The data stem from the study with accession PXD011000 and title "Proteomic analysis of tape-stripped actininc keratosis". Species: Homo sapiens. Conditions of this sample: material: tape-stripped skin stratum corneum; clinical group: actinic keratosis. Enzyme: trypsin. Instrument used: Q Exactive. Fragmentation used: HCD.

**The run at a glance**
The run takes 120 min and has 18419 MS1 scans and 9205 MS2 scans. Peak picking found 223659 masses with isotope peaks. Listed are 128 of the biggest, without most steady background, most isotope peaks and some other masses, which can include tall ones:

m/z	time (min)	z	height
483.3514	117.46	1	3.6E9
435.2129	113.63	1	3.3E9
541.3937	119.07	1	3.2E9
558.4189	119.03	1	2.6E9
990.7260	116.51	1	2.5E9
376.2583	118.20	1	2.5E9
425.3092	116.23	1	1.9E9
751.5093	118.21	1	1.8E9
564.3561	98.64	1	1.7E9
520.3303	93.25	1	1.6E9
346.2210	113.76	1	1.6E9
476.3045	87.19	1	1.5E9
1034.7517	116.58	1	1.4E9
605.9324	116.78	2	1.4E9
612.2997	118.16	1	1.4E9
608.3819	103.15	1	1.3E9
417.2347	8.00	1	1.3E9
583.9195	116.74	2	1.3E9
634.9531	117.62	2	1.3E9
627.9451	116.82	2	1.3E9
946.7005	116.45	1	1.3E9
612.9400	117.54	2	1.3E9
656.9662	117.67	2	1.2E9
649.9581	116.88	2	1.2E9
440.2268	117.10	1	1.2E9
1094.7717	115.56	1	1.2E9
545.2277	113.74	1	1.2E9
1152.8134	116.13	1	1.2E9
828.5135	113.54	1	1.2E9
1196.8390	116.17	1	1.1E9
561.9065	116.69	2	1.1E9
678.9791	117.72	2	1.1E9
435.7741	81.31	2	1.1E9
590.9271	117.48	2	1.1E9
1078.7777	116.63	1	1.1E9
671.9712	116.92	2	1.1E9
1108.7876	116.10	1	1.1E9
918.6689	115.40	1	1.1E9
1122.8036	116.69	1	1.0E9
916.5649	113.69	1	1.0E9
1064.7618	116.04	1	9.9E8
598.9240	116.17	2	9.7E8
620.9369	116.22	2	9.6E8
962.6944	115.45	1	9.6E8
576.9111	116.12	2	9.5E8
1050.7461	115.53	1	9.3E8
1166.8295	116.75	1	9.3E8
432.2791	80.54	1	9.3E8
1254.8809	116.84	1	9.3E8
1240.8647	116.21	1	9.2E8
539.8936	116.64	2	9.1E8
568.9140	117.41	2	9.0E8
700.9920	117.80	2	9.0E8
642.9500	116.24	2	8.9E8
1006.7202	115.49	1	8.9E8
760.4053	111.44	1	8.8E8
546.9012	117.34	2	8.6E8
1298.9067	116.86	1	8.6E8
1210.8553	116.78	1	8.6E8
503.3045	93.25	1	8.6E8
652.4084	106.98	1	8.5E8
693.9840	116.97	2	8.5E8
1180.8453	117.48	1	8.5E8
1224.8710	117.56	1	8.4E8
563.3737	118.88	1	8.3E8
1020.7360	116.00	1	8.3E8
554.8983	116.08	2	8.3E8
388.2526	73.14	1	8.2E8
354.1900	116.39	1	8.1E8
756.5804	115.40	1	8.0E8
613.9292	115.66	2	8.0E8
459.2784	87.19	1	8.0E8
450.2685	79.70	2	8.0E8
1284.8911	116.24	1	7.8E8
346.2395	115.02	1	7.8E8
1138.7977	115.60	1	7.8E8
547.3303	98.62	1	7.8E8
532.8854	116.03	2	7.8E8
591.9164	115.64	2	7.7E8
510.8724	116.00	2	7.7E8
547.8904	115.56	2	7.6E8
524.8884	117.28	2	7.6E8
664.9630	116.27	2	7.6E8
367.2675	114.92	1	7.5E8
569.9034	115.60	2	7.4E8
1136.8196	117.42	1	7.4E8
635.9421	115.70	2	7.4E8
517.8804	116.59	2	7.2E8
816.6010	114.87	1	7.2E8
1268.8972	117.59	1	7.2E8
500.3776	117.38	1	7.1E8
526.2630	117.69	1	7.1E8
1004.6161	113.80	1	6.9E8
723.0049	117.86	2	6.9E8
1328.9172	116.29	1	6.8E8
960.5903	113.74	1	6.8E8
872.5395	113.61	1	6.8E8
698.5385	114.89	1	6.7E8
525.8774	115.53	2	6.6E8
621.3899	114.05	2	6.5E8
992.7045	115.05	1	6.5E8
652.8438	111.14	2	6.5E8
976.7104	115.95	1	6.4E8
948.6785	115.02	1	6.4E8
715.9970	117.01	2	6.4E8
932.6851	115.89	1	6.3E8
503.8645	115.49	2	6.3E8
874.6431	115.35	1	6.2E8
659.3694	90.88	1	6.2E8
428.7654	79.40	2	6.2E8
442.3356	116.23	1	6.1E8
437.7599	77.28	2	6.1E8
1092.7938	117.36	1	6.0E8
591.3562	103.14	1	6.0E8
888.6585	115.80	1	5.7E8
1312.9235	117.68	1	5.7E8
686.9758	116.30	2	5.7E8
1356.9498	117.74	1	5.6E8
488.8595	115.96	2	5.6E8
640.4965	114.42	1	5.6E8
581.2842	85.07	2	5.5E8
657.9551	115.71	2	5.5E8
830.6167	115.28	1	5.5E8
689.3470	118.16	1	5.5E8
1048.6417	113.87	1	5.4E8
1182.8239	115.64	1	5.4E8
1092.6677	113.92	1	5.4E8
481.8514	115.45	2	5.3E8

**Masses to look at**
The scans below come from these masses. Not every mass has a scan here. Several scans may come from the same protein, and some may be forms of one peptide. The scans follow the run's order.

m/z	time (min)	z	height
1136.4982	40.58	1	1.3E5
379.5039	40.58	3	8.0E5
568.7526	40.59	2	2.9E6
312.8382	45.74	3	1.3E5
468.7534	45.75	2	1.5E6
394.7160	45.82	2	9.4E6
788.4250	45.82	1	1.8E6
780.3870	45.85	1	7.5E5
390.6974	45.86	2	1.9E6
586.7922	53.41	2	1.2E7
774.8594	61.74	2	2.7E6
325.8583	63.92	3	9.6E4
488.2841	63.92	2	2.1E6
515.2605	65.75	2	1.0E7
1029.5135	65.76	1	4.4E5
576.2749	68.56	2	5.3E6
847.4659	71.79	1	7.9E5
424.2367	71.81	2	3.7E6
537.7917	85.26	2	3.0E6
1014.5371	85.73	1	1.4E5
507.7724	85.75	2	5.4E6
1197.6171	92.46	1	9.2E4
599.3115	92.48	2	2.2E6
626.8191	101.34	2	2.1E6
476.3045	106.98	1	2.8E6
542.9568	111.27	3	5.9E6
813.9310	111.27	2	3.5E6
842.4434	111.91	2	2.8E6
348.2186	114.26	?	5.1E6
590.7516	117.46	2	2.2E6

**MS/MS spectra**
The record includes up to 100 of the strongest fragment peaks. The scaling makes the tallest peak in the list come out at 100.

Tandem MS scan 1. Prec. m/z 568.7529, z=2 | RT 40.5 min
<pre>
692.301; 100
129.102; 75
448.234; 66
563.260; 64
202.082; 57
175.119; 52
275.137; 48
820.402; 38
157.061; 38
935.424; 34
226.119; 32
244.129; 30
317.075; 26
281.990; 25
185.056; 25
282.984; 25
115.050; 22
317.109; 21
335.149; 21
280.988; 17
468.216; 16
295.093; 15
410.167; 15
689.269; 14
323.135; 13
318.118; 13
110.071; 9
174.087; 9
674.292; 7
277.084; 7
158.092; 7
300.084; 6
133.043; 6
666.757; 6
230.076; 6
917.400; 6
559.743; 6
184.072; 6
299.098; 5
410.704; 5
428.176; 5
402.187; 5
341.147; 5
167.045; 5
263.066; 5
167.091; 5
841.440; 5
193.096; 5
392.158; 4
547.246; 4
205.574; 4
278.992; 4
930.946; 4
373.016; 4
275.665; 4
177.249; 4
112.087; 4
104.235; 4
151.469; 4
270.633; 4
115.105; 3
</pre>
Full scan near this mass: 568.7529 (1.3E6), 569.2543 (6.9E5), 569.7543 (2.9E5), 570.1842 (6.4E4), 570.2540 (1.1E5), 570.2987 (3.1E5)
Putative peptide: SNDKEDLC[+57.0215]R
Conf.: very high
Source protein: Serine protease inhibitor Kazal-type 5 (SPINK5, Q9NQ38)
Fragment assignments: [(175.12, "y1 +R"), (335.15, "y2 +C[+57.0215]"), (448.23, "y3 +L"), (563.26, "y4 +D"), (692.30, "y5 +E"), (820.40, "y6 +K"), (410.70, "y6++"), (935.42, "y7 +D"), (468.22, "y7++"), (202.08, "b2 +SN"), (317.11, "b3 +D"), (689.27, "b6 +KED"), (158.09, "y1-NH3"), (674.29, "y5-H2O"), (402.19, "y6-NH3++"), (184.07, "b2-H2O"), (185.06, "b2-NH3"), (299.10, "b3-H2O"), (300.08, "b3-NH3"), (428.18, "b4-NH3"), (174.09, "a2"), (559.74, "precursor-H2O++"), (230.08, "int ND"), (244.13, "int DK"), (112.09, "imm. R-NH3"), (133.04, "imm. C(cam)")]

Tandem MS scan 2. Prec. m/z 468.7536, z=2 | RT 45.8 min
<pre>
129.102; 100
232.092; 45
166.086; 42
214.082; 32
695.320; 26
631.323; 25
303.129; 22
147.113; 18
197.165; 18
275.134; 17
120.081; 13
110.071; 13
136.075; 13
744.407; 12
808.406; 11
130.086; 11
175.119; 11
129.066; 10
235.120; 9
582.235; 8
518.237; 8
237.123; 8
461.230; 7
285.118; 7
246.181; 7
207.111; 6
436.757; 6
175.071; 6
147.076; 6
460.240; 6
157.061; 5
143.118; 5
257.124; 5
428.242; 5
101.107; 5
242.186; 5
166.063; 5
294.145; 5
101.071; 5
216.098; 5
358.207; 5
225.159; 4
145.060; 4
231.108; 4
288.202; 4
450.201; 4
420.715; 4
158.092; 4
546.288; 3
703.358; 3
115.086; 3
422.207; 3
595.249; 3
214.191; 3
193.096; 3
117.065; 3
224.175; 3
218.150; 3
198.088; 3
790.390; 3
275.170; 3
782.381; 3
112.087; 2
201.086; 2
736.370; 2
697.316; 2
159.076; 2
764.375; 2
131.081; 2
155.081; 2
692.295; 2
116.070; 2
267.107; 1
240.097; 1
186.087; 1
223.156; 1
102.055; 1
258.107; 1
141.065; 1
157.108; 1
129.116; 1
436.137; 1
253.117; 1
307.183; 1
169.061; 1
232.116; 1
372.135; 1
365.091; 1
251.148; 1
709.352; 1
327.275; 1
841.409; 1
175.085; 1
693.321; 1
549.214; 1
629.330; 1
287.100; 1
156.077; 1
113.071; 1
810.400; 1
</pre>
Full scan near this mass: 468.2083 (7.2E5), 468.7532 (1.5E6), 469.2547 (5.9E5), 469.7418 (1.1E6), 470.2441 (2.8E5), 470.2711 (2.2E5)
Putative peptide: KIIC[+57.0215]M[+15.9949]GAK
Conf.: very high
Source protein: Gamma-glutamylcyclotransferase (GGCT, O75223)
Fragment assignments: [(147.11, "y1 +K"), (218.15, "y2 +A"), (275.17, "y3 +G"), (422.21, "y4 +M[+15.9949]"), (582.24, "y5 +C[+57.0215]"), (695.32, "y6 +I"), (808.41, "y7 +I"), (242.19, "b2 +KI"), (790.39, "b7"), (129.10, "y1-H2O"), (130.09, "y1-NH3"), (358.21, "y4-CH4SO"), (518.24, "y5-CH4SO"), (631.32, "y6-CH4SO"), (744.41, "y7-CH4SO"), (224.18, "b2-H2O"), (225.16, "b2-NH3"), (101.11, "a1"), (214.19, "a2"), (327.28, "a3"), (436.76, "precursor-CH4SO++"), (460.24, "precursor-NH3++")]

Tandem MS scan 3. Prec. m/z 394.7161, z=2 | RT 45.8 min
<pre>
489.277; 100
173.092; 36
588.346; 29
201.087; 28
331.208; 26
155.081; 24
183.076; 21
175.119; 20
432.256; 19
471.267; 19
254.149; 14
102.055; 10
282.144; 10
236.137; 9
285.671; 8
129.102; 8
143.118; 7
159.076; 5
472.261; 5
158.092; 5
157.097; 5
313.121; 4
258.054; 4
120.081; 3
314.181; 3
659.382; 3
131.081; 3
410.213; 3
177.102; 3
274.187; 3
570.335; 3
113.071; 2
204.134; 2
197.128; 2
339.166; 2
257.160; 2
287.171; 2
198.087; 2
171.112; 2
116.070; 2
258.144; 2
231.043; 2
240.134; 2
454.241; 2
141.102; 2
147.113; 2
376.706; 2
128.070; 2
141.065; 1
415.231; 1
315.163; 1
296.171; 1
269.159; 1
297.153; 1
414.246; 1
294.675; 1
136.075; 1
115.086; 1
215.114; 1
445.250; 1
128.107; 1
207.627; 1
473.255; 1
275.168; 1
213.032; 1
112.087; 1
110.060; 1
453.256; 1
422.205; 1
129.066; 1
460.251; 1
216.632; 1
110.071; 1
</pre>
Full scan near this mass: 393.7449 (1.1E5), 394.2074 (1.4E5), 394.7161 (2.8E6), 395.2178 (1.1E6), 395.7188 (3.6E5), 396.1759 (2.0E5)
Putative peptide: EAVGTGVR
Conf.: very high
Source protein: Dermokine (DMKN, Q6E0U4)
Fragment assignments: [(175.12, "y1 +R"), (274.19, "y2 +V"), (331.21, "y3 +G"), (432.26, "y4 +T"), (216.63, "y4++"), (489.28, "y5 +G"), (588.35, "y6 +V"), (294.68, "y6++"), (659.38, "y7 +A"), (201.09, "b2 +EA"), (158.09, "y1-NH3"), (257.16, "y2-NH3"), (314.18, "y3-NH3"), (414.25, "y4-H2O"), (415.23, "y4-NH3"), (207.63, "y4-H2O++"), (471.27, "y5-H2O"), (236.14, "y5-H2O++"), (570.34, "y6-H2O"), (285.67, "y6-H2O++"), (183.08, "b2-H2O"), (282.14, "b3-H2O"), (339.17, "b4-H2O"), (102.06, "a1"), (173.09, "a2"), (129.10, "int VG-CO"), (131.08, "int GT-CO"), (141.07, "int GT-H2O"), (143.12, "int AV-CO"), (157.10, "int VG"), (159.08, "int GT"), (171.11, "int AV"), (240.13, "int VGT-H2O"), (258.14, "int VGT"), (112.09, "imm. R-NH3")]

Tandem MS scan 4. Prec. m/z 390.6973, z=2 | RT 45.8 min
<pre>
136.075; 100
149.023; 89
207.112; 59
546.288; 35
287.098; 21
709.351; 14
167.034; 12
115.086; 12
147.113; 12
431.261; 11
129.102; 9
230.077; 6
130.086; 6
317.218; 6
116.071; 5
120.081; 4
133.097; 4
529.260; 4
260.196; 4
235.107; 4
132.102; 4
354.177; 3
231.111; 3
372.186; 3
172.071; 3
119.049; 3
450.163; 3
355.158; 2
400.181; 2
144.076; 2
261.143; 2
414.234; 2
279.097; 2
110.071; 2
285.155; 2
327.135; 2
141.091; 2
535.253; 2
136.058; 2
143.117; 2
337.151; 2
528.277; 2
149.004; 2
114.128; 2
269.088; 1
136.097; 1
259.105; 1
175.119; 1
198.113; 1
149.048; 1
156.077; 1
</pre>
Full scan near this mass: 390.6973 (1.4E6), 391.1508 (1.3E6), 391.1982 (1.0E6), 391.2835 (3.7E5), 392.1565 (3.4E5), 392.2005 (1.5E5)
Putative peptide: AYDNGIK
Conf.: very high
Source protein: Carboxypeptidase A4 (CPA4, Q9UI42)
Fragment assignments: [(147.11, "y1 +K"), (260.20, "y2 +I"), (317.22, "y3 +G"), (431.26, "y4 +N"), (546.29, "y5 +D"), (709.35, "y6 +Y"), (235.11, "b2 +AY"), (129.10, "y1-H2O"), (130.09, "y1-NH3"), (414.23, "y4-NH3"), (528.28, "y5-H2O"), (529.26, "y5-NH3"), (207.11, "a2"), (144.08, "int NG-CO"), (172.07, "int NG"), (230.08, "int DN"), (279.10, "int YD"), (285.16, "int NGI"), (287.10, "int DNG"), (400.18, "int DNGI"), (450.16, "int YDNG"), (136.08, "imm. Y")]

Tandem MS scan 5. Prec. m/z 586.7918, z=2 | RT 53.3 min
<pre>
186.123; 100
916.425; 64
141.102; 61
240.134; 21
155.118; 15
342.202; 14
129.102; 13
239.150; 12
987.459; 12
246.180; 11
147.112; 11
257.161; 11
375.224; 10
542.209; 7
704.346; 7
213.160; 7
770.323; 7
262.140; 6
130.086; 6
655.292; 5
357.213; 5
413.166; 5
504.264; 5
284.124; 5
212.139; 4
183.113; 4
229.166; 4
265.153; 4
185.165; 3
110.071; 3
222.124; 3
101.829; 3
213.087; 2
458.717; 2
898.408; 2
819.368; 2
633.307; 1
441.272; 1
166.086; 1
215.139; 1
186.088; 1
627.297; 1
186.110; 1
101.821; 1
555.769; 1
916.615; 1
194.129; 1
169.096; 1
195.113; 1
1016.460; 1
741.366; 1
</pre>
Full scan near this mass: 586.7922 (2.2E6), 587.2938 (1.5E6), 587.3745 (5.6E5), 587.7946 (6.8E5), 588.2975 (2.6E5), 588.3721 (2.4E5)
Putative peptide: [+57.0215]-KAPDAEELDK
Conf.: high
Source protein: Carboxypeptidase A4 (CPA4, Q9UI42)
Fragment assignments: [(147.11, "y1 +K"), (262.14, "y2 +D"), (375.22, "y3 +L"), (504.26, "y4 +E"), (633.31, "y5 +E"), (704.35, "y6 +A"), (819.37, "y7 +D"), (916.43, "y8 +P"), (458.72, "y8++"), (987.46, "y9 +A"), (186.12, "b1 +[+57.0215]-K"), (257.16, "b2 +A"), (129.10, "y1-H2O"), (130.09, "y1-NH3"), (357.21, "y3-H2O"), (898.41, "y8-H2O"), (239.15, "b2-H2O"), (240.13, "b2-NH3"), (229.17, "a2"), (141.10, "int AP-CO"), (169.10, "int AP"), (213.09, "int PD"), (284.12, "int APD"), (413.17, "int PDAE"), (542.21, "int PDAEE"), (655.29, "int PDAEEL")]

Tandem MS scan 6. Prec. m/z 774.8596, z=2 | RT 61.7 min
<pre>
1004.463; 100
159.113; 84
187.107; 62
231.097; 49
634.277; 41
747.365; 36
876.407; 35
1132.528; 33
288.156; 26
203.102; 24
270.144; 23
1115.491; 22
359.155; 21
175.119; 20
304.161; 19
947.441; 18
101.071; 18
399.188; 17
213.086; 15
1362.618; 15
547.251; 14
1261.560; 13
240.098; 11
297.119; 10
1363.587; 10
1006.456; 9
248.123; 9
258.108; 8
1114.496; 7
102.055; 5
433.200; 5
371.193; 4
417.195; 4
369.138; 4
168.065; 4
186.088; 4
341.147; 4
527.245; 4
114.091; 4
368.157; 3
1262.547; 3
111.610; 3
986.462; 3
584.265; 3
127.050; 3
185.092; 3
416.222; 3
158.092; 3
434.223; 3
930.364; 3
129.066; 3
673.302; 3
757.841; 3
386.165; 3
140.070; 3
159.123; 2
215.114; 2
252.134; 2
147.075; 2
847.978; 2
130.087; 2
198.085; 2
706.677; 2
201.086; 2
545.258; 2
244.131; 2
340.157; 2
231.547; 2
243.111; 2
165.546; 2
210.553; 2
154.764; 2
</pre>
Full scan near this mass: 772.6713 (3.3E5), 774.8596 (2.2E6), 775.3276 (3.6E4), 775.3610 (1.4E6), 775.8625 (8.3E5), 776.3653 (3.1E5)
Putative peptide: SVTEQGAELSNEER
Conf.: very high
Source protein: 14-3-3 protein zeta/delta (YWHAZ, P63104)
Fragment assignments: [(175.12, "y1 +R"), (304.16, "y2 +E"), (433.20, "y3 +E"), (547.25, "y4 +N"), (634.28, "y5 +S"), (747.37, "y6 +L"), (876.41, "y7 +E"), (947.44, "y8 +A"), (1004.46, "y9 +G"), (1132.53, "y10 +Q"), (1261.56, "y11 +E"), (1362.62, "y12 +T"), (187.11, "b2 +SV"), (288.16, "b3 +T"), (417.20, "b4 +E"), (545.26, "b5 +Q"), (673.30, "b7 +GA"), (158.09, "y1-NH3"), (986.46, "y9-H2O"), (1114.50, "y10-H2O"), (1115.49, "y10-NH3"), (270.14, "b3-H2O"), (399.19, "b4-H2O"), (527.25, "b5-H2O"), (584.27, "b6-H2O"), (159.11, "a2"), (129.07, "int GA"), (186.09, "int QG"), (201.09, "int AE"), (203.10, "int TE-CO"), (213.09, "int TE-H2O"), (231.10, "int TE"), (240.10, "int EQ-H2O"), (258.11, "int EQ"), (341.15, "int TEQ-H2O"), (359.16, "int TEQ"), (371.19, "int GAEL"), (386.17, "int EQGA"), (101.07, "imm. Q"), (102.06, "imm. E")]

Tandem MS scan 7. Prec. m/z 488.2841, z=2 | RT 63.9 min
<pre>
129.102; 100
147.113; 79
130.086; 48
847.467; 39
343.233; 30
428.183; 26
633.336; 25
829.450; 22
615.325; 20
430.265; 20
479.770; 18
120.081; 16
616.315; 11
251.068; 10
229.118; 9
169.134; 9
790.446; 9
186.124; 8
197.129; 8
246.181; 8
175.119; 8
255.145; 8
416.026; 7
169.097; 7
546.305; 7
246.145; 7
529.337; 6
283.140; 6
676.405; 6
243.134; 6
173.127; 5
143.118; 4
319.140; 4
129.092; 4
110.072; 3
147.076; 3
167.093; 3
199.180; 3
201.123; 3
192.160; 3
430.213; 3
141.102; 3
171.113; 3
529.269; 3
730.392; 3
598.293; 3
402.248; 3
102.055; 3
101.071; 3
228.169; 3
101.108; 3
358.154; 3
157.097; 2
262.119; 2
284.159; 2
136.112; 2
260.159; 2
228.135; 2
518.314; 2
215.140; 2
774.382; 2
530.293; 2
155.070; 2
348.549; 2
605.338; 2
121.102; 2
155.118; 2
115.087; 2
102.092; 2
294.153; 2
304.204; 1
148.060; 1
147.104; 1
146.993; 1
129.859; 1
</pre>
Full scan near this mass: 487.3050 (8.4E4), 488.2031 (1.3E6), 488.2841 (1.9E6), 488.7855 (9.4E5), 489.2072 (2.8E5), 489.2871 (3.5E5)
Putative peptide: KGNFVSPVK
Conf.: very high
Source protein: Pro-cathepsin H (CTSH, P09668)
Fragment assignments: [(147.11, "y1 +K"), (246.18, "y2 +V"), (343.23, "y3 +P"), (430.27, "y4 +S"), (529.34, "y5 +V"), (676.41, "y6 +F"), (790.45, "y7 +N"), (847.47, "y8 +G"), (186.12, "b2 +KG"), (546.31, "b5 +NFV"), (633.34, "b6 +S"), (730.39, "b7 +P"), (829.45, "b8 +V"), (129.10, "y1-H2O"), (130.09, "y1-NH3"), (228.17, "y2-H2O"), (169.10, "b2-NH3"), (283.14, "b3-NH3"), (430.21, "b4-NH3"), (615.33, "b6-H2O"), (616.32, "b6-NH3"), (101.11, "a1"), (605.34, "a6"), (479.77, "precursor-NH3++"), (169.13, "int PV-CO"), (197.13, "int PV"), (262.12, "int NF"), (284.16, "int VSP"), (319.14, "int GNF"), (120.08, "imm. F")]

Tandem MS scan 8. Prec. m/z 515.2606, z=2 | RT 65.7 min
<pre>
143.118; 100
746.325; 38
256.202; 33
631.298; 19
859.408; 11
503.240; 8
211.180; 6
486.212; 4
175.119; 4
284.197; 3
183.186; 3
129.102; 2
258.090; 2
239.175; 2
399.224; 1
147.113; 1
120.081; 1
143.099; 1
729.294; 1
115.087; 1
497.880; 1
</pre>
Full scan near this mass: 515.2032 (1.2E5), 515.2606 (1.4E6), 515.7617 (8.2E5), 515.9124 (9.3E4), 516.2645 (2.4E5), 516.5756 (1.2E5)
Putative peptide: [+57.0215]-IIDGAPC[+57.0215]AR
Conf.: high
Source protein: Kallikrein-7 (KLK7, P49862)
Fragment assignments: [(175.12, "y1 +R"), (503.24, "y4 +PC[+57.0215]A"), (631.30, "y6 +GA"), (746.33, "y7 +D"), (859.41, "y8 +I"), (284.20, "b2 +[+57.0215]-II"), (399.22, "b3 +D"), (486.21, "y4-NH3"), (729.29, "y7-NH3"), (143.12, "a1"), (256.20, "a2"), (258.09, "int PC[+57.0215]")]

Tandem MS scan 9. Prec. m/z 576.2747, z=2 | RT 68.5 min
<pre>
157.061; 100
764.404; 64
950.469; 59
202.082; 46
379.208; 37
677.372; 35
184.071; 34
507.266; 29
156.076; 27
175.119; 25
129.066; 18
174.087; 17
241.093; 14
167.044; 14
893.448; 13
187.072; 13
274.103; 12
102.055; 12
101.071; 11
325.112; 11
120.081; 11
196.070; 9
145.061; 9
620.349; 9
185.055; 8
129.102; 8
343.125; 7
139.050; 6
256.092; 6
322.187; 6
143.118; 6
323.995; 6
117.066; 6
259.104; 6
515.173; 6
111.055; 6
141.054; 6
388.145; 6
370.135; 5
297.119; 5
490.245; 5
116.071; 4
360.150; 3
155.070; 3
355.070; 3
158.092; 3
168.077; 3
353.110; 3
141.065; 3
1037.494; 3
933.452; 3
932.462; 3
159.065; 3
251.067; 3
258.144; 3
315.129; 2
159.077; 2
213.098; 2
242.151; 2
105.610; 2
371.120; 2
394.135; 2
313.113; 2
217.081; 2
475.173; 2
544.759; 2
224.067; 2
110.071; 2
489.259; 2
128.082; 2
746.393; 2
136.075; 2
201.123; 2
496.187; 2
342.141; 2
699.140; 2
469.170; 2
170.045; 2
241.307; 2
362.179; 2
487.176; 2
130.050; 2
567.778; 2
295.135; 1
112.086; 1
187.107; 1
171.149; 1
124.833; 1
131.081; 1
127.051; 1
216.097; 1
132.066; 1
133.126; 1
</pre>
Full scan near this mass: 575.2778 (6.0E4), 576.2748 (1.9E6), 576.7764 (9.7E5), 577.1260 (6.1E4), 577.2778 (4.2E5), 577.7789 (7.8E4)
Putative peptide: [+57.0215]-GSGESGIQGFR
Conf.: moderate
Source protein: a variant or close relative of Dermokine (DMKN, Q6E0U4), if the peptide is right
Fragment assignments: [(175.12, "y1 +R"), (322.19, "y2 +F"), (379.21, "y3 +G"), (507.27, "y4 +Q"), (620.35, "y5 +I"), (677.37, "y6 +G"), (764.40, "y7 +S"), (893.45, "y8 +E"), (950.47, "y9 +G"), (1037.49, "y10 +S"), (202.08, "b2 +[+57.0215]-GS"), (259.10, "b3 +G"), (388.15, "b4 +E"), (475.17, "b5 +S"), (158.09, "y1-NH3"), (362.18, "y3-NH3"), (489.26, "y4-H2O"), (490.25, "y4-NH3"), (746.39, "y7-H2O"), (932.46, "y9-H2O"), (184.07, "b2-H2O"), (241.09, "b3-H2O"), (370.14, "b4-H2O"), (174.09, "a2"), (360.15, "a4"), (117.07, "int SG-CO"), (127.05, "int SG-H2O"), (145.06, "int SG"), (159.08, "int GE-CO"), (187.07, "int GE"), (217.08, "int ES"), (242.15, "int IQ"), (256.09, "int SGE-H2O"), (258.14, "int SGI"), (274.10, "int SGE"), (101.07, "imm. Q"), (102.06, "imm. E"), (112.09, "imm. R-NH3"), (120.08, "imm. F")]

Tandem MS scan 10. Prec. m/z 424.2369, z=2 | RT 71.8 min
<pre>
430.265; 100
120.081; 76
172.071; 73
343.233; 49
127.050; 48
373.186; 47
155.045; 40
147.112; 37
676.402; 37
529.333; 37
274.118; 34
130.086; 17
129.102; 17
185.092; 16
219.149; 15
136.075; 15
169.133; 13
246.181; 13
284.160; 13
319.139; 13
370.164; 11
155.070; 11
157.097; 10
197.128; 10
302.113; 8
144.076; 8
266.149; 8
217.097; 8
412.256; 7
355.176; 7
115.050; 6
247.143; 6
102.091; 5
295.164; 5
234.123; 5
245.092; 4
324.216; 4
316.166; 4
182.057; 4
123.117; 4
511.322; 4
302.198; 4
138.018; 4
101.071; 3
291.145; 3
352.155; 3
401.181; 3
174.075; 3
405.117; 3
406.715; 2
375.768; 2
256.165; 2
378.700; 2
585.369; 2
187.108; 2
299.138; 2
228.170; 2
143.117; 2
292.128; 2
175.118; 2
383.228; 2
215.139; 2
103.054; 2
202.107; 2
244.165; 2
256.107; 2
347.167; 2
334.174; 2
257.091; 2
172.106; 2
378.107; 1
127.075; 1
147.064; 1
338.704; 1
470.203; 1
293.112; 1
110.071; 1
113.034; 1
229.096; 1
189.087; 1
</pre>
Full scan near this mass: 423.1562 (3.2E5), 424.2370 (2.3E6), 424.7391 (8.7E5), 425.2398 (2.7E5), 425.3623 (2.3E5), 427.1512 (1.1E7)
Against scan 7, the neutral mass is about 128.09 Da lighter. Shared peaks include that scan's y1, y2, y3, y4, y5 and y6.
Putative peptide: GNFVSPVK
Conf.: very high
Source protein: Pro-cathepsin H (CTSH, P09668)
Fragment assignments: [(147.11, "y1 +K"), (246.18, "y2 +V"), (343.23, "y3 +P"), (430.27, "y4 +S"), (529.33, "y5 +V"), (676.40, "y6 +F"), (338.70, "y6++"), (172.07, "b2 +GN"), (319.14, "b3 +F"), (129.10, "y1-H2O"), (130.09, "y1-NH3"), (228.17, "y2-H2O"), (412.26, "y4-H2O"), (511.32, "y5-H2O"), (256.17, "y5-H2O++"), (155.05, "b2-NH3"), (302.11, "b3-NH3"), (401.18, "b4-NH3"), (144.08, "a2"), (291.15, "a3"), (157.10, "int SP-CO"), (169.13, "int PV-CO"), (185.09, "int SP"), (187.11, "int VS"), (197.13, "int PV"), (219.15, "int FV-CO"), (247.14, "int FV"), (266.15, "int VSP-H2O"), (284.16, "int VSP"), (316.17, "int FVS-H2O"), (334.17, "int FVS"), (383.23, "int VSPV"), (120.08, "imm. F")]

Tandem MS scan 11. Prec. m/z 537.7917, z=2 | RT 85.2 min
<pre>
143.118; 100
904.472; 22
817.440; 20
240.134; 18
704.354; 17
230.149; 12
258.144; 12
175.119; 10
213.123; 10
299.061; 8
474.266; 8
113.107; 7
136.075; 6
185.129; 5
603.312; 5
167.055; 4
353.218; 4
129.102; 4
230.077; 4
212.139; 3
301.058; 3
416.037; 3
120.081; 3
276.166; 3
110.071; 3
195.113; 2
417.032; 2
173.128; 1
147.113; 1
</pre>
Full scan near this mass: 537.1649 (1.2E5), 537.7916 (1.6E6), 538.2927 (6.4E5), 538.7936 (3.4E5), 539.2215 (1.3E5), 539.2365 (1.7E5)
Putative peptide: EKIETE[+57.0215]LR
Conf.: moderate
Not ruled out: EKIANTAAEK [very low]
Different peptides fit this precursor.
Source protein: 14-3-3 protein zeta/delta (YWHAZ, P63104), if the peptide is right
Fragment assignments (best match): [(175.12, "y1 +R"), (474.27, "y3 +E[+57.0215]L"), (704.35, "y5 +ET"), (817.44, "y6 +I"), (258.14, "b2 +EK"), (240.13, "b2-H2O"), (353.22, "b3-H2O"), (230.15, "a2")]

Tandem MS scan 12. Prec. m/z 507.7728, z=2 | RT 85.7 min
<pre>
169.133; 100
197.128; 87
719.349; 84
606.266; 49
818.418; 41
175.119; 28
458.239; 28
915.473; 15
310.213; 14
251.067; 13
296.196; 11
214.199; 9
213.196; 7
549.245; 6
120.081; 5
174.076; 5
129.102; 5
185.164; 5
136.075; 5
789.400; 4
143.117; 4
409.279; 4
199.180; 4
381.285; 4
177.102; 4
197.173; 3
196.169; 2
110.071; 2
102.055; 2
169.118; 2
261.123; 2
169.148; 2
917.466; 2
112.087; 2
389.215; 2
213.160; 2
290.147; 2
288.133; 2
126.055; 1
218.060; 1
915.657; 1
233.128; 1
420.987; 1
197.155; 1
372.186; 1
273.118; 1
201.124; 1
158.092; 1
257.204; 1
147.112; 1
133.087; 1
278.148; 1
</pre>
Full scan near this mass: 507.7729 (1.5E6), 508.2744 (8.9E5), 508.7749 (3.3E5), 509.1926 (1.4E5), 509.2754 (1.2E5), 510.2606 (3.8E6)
Putative peptide: VPVLGC[+57.0215]VDR
Conf.: very high
Source protein: Lymphocyte antigen 6 complex locus protein G6c (LY6G6C, O95867)
Fragment assignments: [(175.12, "y1 +R"), (290.15, "y2 +D"), (389.22, "y3 +V"), (549.25, "y4 +C[+57.0215]"), (606.27, "y5 +G"), (719.35, "y6 +L"), (818.42, "y7 +V"), (915.47, "y8 +P"), (458.24, "y8++"), (197.13, "b2 +VP"), (296.20, "b3 +V"), (409.28, "b4 +L"), (158.09, "y1-NH3"), (273.12, "y2-NH3"), (372.19, "y3-NH3"), (169.13, "a2"), (381.29, "a4"), (185.16, "int VL-CO"), (213.16, "int VL"), (218.06, "int GC[+57.0215]"), (310.21, "int PVL"), (112.09, "imm. R-NH3")]

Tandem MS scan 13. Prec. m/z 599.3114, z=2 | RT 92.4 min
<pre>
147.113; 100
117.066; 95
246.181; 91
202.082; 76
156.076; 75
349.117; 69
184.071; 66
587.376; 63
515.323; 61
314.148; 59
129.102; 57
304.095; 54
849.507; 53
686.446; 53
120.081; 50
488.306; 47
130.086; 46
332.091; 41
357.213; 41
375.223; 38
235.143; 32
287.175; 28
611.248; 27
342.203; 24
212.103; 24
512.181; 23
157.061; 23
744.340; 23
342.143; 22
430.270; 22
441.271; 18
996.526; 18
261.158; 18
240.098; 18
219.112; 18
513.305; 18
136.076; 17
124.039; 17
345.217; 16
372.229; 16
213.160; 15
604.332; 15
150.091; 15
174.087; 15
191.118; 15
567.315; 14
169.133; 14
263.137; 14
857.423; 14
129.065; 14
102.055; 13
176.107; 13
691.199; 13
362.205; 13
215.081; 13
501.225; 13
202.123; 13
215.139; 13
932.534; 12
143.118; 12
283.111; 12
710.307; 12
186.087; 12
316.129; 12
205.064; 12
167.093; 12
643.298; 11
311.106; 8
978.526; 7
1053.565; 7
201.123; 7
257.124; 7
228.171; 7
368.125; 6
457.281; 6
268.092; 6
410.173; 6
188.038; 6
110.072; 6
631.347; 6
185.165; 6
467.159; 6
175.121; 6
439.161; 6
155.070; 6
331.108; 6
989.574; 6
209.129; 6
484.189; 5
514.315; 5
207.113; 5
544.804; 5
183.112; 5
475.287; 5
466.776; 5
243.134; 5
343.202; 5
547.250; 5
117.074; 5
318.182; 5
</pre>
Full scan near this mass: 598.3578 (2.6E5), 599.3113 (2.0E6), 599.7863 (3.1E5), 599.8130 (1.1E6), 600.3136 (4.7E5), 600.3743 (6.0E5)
Putative peptide: [+57.0215]-SGM[+15.9949]YVVIEVK
Conf.: high
Source protein: Gamma-glutamylcyclotransferase (GGCT, O75223)
Fragment assignments: [(147.11, "y1 +K"), (246.18, "y2 +V"), (375.22, "y3 +E"), (488.31, "y4 +I"), (587.38, "y5 +V"), (686.45, "y6 +V"), (849.51, "y7 +Y"), (1053.57, "y9 +GM[+15.9949]"), (202.08, "b2 +[+57.0215]-SG"), (349.12, "b3 +M[+15.9949]"), (512.18, "b4 +Y"), (611.25, "b5 +V"), (129.10, "y1-H2O"), (130.09, "y1-NH3"), (228.17, "y2-H2O"), (357.21, "y3-H2O"), (978.53, "y8-H2O"), (184.07, "b2-H2O"), (331.11, "b3-H2O"), (547.25, "b5-CH4SO"), (117.07, "a1"), (174.09, "a2"), (484.19, "a4"), (567.32, "precursor-CH4SO++"), (185.17, "int VI-CO"), (205.06, "int GM[+15.9949]"), (213.16, "int VI"), (215.14, "int IE-CO"), (235.14, "int YV-CO"), (243.13, "int IE"), (263.14, "int YV"), (283.11, "int M[+15.9949]Y-CO"), (311.11, "int M[+15.9949]Y"), (342.20, "int VIE"), (362.21, "int YVV"), (368.13, "int GM[+15.9949]Y"), (410.17, "int M[+15.9949]YV"), (441.27, "int VVIE"), (475.29, "int YVVI"), (102.06, "imm. E"), (136.08, "imm. Y")]

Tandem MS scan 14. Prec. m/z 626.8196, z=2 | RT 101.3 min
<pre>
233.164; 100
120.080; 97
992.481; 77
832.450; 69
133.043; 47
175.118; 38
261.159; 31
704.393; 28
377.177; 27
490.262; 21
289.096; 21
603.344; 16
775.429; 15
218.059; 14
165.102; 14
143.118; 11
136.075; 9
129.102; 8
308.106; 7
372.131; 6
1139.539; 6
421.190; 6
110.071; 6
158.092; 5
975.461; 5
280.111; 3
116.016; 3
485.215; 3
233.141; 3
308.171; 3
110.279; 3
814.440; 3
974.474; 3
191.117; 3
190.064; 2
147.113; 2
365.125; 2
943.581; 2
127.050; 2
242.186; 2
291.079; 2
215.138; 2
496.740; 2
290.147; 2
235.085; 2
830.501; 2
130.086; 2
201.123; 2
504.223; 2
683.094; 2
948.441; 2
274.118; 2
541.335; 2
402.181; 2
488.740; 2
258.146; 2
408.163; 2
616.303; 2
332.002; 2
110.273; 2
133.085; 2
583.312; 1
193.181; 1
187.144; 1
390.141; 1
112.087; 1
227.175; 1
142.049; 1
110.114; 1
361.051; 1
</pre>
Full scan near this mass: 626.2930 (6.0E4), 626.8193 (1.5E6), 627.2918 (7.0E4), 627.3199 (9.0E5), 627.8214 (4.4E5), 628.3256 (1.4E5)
Putative peptide: LFC[+57.0215]GATLISDR
Conf.: very high
Source protein: Kallikrein-9 (KLK9, Q9UKQ9)
Fragment assignments: [(175.12, "y1 +R"), (290.15, "y2 +D"), (377.18, "y3 +S"), (490.26, "y4 +I"), (603.34, "y5 +L"), (704.39, "y6 +T"), (775.43, "y7 +A"), (832.45, "y8 +G"), (992.48, "y9 +C[+57.0215]"), (496.74, "y9++"), (1139.54, "y10 +F"), (261.16, "b2 +LF"), (421.19, "b3 +C[+57.0215]"), (158.09, "y1-NH3"), (814.44, "y8-H2O"), (974.47, "y9-H2O"), (975.46, "y9-NH3"), (233.16, "a2"), (187.14, "int TL-CO"), (190.06, "int C[+57.0215]G-CO"), (201.12, "int IS"), (215.14, "int TL"), (218.06, "int C[+57.0215]G"), (227.18, "int LI"), (280.11, "int FC[+57.0215]-CO"), (289.10, "int C[+57.0215]GA"), (308.11, "int FC[+57.0215]"), (365.13, "int FC[+57.0215]G"), (390.14, "int C[+57.0215]GAT"), (112.09, "imm. R-NH3"), (120.08, "imm. F"), (133.04, "imm. C(cam)")]

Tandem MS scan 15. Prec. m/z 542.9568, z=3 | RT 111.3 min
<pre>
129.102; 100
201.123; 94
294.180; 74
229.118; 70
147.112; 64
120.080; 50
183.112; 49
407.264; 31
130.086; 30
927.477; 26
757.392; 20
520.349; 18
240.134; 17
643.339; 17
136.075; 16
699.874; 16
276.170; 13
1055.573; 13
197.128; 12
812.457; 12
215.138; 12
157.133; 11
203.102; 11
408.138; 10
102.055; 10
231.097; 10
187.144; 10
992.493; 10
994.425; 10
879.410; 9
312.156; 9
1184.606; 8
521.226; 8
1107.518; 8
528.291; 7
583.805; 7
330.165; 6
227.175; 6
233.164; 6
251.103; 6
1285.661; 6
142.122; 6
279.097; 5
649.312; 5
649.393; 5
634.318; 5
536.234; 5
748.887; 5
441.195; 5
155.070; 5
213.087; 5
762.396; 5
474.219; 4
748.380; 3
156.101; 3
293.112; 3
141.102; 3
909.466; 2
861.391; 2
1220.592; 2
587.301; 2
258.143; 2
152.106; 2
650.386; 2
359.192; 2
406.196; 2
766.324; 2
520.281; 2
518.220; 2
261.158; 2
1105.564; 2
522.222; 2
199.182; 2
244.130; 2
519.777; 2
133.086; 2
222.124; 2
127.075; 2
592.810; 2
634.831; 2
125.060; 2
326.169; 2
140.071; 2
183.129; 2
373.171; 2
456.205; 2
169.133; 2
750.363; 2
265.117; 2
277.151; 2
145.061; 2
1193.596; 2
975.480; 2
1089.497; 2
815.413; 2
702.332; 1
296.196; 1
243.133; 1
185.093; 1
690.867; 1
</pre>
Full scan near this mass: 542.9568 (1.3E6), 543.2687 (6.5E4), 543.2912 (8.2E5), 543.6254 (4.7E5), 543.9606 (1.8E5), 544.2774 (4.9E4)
Putative peptide: LDLTEKDYEILFK
Conf.: very high
Source protein: Gamma-glutamyl hydrolase (GGH, Q92820)
Fragment assignments: [(147.11, "y1 +K"), (294.18, "y2 +F"), (407.26, "y3 +L"), (520.35, "y4 +I"), (649.39, "y5 +E"), (812.46, "y6 +Y"), (927.48, "y7 +D"), (1055.57, "y8 +K"), (528.29, "y8++"), (1184.61, "y9 +E"), (592.81, "y9++"), (1285.66, "y10 +T"), (643.34, "y10++"), (699.87, "y11++ +L"), (757.39, "y12++ +D"), (229.12, "b2 +LD"), (815.41, "b7"), (1107.52, "b9 +YE"), (1220.59, "b10 +I"), (129.10, "y1-H2O"), (130.09, "y1-NH3"), (276.17, "y2-H2O"), (277.15, "y2-NH3"), (909.47, "y7-H2O"), (519.78, "y8-NH3++"), (583.81, "y9-H2O++"), (634.83, "y10-NH3++"), (690.87, "y11-H2O++"), (748.38, "y12-H2O++"), (748.89, "y12-NH3++"), (1089.50, "b9-H2O"), (201.12, "a2"), (187.14, "int LT-CO"), (197.13, "int LT-H2O"), (199.18, "int IL-CO"), (203.10, "int TE-CO"), (213.09, "int TE-H2O"), (215.14, "int LT"), (227.18, "int IL"), (231.10, "int TE"), (233.16, "int LF-CO"), (240.13, "int EK-H2O"), (243.13, "int EI"), (244.13, "int KD"), (251.10, "int DY-CO"), (258.14, "int EK"), (261.16, "int LF"), (265.12, "int YE-CO"), (279.10, "int DY"), (293.11, "int YE"), (312.16, "int DLT-H2O"), (330.17, "int DLT"), (359.19, "int TEK"), (373.17, "int EKD"), (406.20, "int YEI"), (408.14, "int DYE"), (474.22, "int TEKD"), (521.23, "int DYEI"), (536.23, "int EKDY"), (102.06, "imm. E"), (120.08, "imm. F"), (136.08, "imm. Y"), (520.28, "y8-NH3++ isotope")]

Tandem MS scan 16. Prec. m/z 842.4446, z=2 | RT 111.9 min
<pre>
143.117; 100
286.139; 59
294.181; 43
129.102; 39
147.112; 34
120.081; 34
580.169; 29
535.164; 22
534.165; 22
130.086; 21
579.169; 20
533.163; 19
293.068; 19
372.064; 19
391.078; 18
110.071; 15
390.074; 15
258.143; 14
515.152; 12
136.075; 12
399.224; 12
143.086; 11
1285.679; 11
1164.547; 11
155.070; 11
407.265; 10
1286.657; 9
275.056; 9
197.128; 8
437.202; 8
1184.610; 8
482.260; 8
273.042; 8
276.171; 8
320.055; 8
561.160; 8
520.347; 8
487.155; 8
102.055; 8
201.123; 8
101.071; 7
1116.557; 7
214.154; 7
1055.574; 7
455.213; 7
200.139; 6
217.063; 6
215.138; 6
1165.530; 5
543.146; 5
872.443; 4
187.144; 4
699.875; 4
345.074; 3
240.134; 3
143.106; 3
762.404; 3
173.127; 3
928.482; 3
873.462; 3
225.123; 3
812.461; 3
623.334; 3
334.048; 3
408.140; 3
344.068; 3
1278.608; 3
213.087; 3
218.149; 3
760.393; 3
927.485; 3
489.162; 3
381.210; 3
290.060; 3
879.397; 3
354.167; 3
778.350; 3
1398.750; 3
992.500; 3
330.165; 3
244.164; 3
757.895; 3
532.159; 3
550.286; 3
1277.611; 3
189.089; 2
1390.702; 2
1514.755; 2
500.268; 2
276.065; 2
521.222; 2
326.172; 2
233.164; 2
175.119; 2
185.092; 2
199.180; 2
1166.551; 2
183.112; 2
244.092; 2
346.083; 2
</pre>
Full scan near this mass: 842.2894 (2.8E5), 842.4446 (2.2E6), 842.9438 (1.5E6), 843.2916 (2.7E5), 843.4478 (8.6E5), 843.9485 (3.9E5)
Relative to scan 15, the neutral mass is about 57.03 Da heavier. The peaks in common include that scan's y3, y4, y6, y7, y8, y9, y10 and y11++. Moved by the same mass: that scan's b2 to 286.14, b7 to 872.44, b9 to 1164.55, b10 to 1277.61.
Putative peptide: [+57.0215]-LDLTEKDYEILFK
Conf.: moderate
Not ruled out: LD[+57.0215]LTEKDYEILFK [very low]
Too few site-determining ions to place the modification firmly.
Source protein: Gamma-glutamyl hydrolase (GGH, Q92820), if the peptide is right
Fragment assignments (best match): [(147.11, "y1 +K"), (294.18, "y2 +F"), (407.27, "y3 +L"), (520.35, "y4 +I"), (812.46, "y6 +YE"), (927.49, "y7 +D"), (1055.57, "y8 +K"), (1184.61, "y9 +E"), (1285.68, "y10 +T"), (1398.75, "y11 +L"), (699.88, "y11++"), (286.14, "b2 +[+57.0215]-LD"), (399.22, "b3 +L"), (500.27, "b4 +T"), (872.44, "b7 +EKD"), (1164.55, "b9 +YE"), (1277.61, "b10 +I"), (1390.70, "b11 +L"), (129.10, "y1-H2O"), (130.09, "y1-NH3"), (276.17, "y2-H2O"), (381.21, "b3-H2O"), (482.26, "b4-H2O"), (760.39, "b12-H2O++"), (143.12, "a1"), (258.14, "a2"), (187.14, "int LT-CO"), (197.13, "int LT-H2O"), (215.14, "int LT"), (330.17, "int DLT"), (408.14, "int DYE"), (521.22, "int DYEI"), (102.06, "imm. E"), (120.08, "imm. F"), (136.08, "imm. Y"), (928.48, "y7 isotope"), (1278.61, "b10 isotope")]

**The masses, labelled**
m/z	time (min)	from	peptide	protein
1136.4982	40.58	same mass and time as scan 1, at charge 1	SNDKEDLC[+57.0215]R	SPINK5
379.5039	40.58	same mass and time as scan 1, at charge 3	SNDKEDLC[+57.0215]R	SPINK5
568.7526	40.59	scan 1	SNDKEDLC[+57.0215]R	SPINK5
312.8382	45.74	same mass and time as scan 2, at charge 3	KIIC[+57.0215]M[+15.9949]GAK	GGCT
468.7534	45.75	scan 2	KIIC[+57.0215]M[+15.9949]GAK	GGCT
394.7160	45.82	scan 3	EAVGTGVR	DMKN
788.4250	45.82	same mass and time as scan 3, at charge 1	EAVGTGVR	DMKN
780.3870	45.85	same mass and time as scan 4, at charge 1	AYDNGIK	CPA4
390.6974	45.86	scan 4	AYDNGIK	CPA4
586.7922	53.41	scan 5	[+57.0215]-KAPDAEELDK	CPA4
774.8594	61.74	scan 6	SVTEQGAELSNEER	YWHAZ
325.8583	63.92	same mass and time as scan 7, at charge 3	KGNFVSPVK	CTSH
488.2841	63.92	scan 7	KGNFVSPVK	CTSH
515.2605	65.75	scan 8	[+57.0215]-IIDGAPC[+57.0215]AR	KLK7
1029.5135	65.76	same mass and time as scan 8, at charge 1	[+57.0215]-IIDGAPC[+57.0215]AR	KLK7
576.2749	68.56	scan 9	[+57.0215]-GSGESGIQGFR (uncertain)	a variant or close relative of DMKN, if the peptide is right
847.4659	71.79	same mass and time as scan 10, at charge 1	GNFVSPVK	CTSH
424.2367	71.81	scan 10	GNFVSPVK	CTSH
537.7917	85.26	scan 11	EKIETE[+57.0215]LR (uncertain)	YWHAZ, if the peptide is right
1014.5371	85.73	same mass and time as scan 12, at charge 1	VPVLGC[+57.0215]VDR	LY6G6C
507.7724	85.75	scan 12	VPVLGC[+57.0215]VDR	LY6G6C
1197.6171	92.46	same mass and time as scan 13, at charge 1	[+57.0215]-SGM[+15.9949]YVVIEVK	GGCT
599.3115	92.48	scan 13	[+57.0215]-SGM[+15.9949]YVVIEVK	GGCT
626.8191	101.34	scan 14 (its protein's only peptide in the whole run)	LFC[+57.0215]GATLISDR	KLK9 (rests on one peptide)
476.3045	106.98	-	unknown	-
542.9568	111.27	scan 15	LDLTEKDYEILFK	GGH
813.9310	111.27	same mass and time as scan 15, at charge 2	LDLTEKDYEILFK	GGH
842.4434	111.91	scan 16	[+57.0215]-LDLTEKDYEILFK (uncertain)	GGH, if the peptide is right
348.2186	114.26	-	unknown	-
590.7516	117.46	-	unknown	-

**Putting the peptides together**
- Scans 2 and 13: 2 peptides of Gamma-glutamylcyclotransferase (GGCT, O75223). These scans cover residues 102-111 and 141-148 of its 188 residues.
- Scans 4 and 5: 2 peptides of Carboxypeptidase A4 (CPA4, Q9UI42). These scans cover residues 324-333 and 370-376 of its 421 residues.
- Scans 7 and 10: 2 peptides of Pro-cathepsin H (CTSH, P09668). These scans cover residues 125-133 of its 335 residues.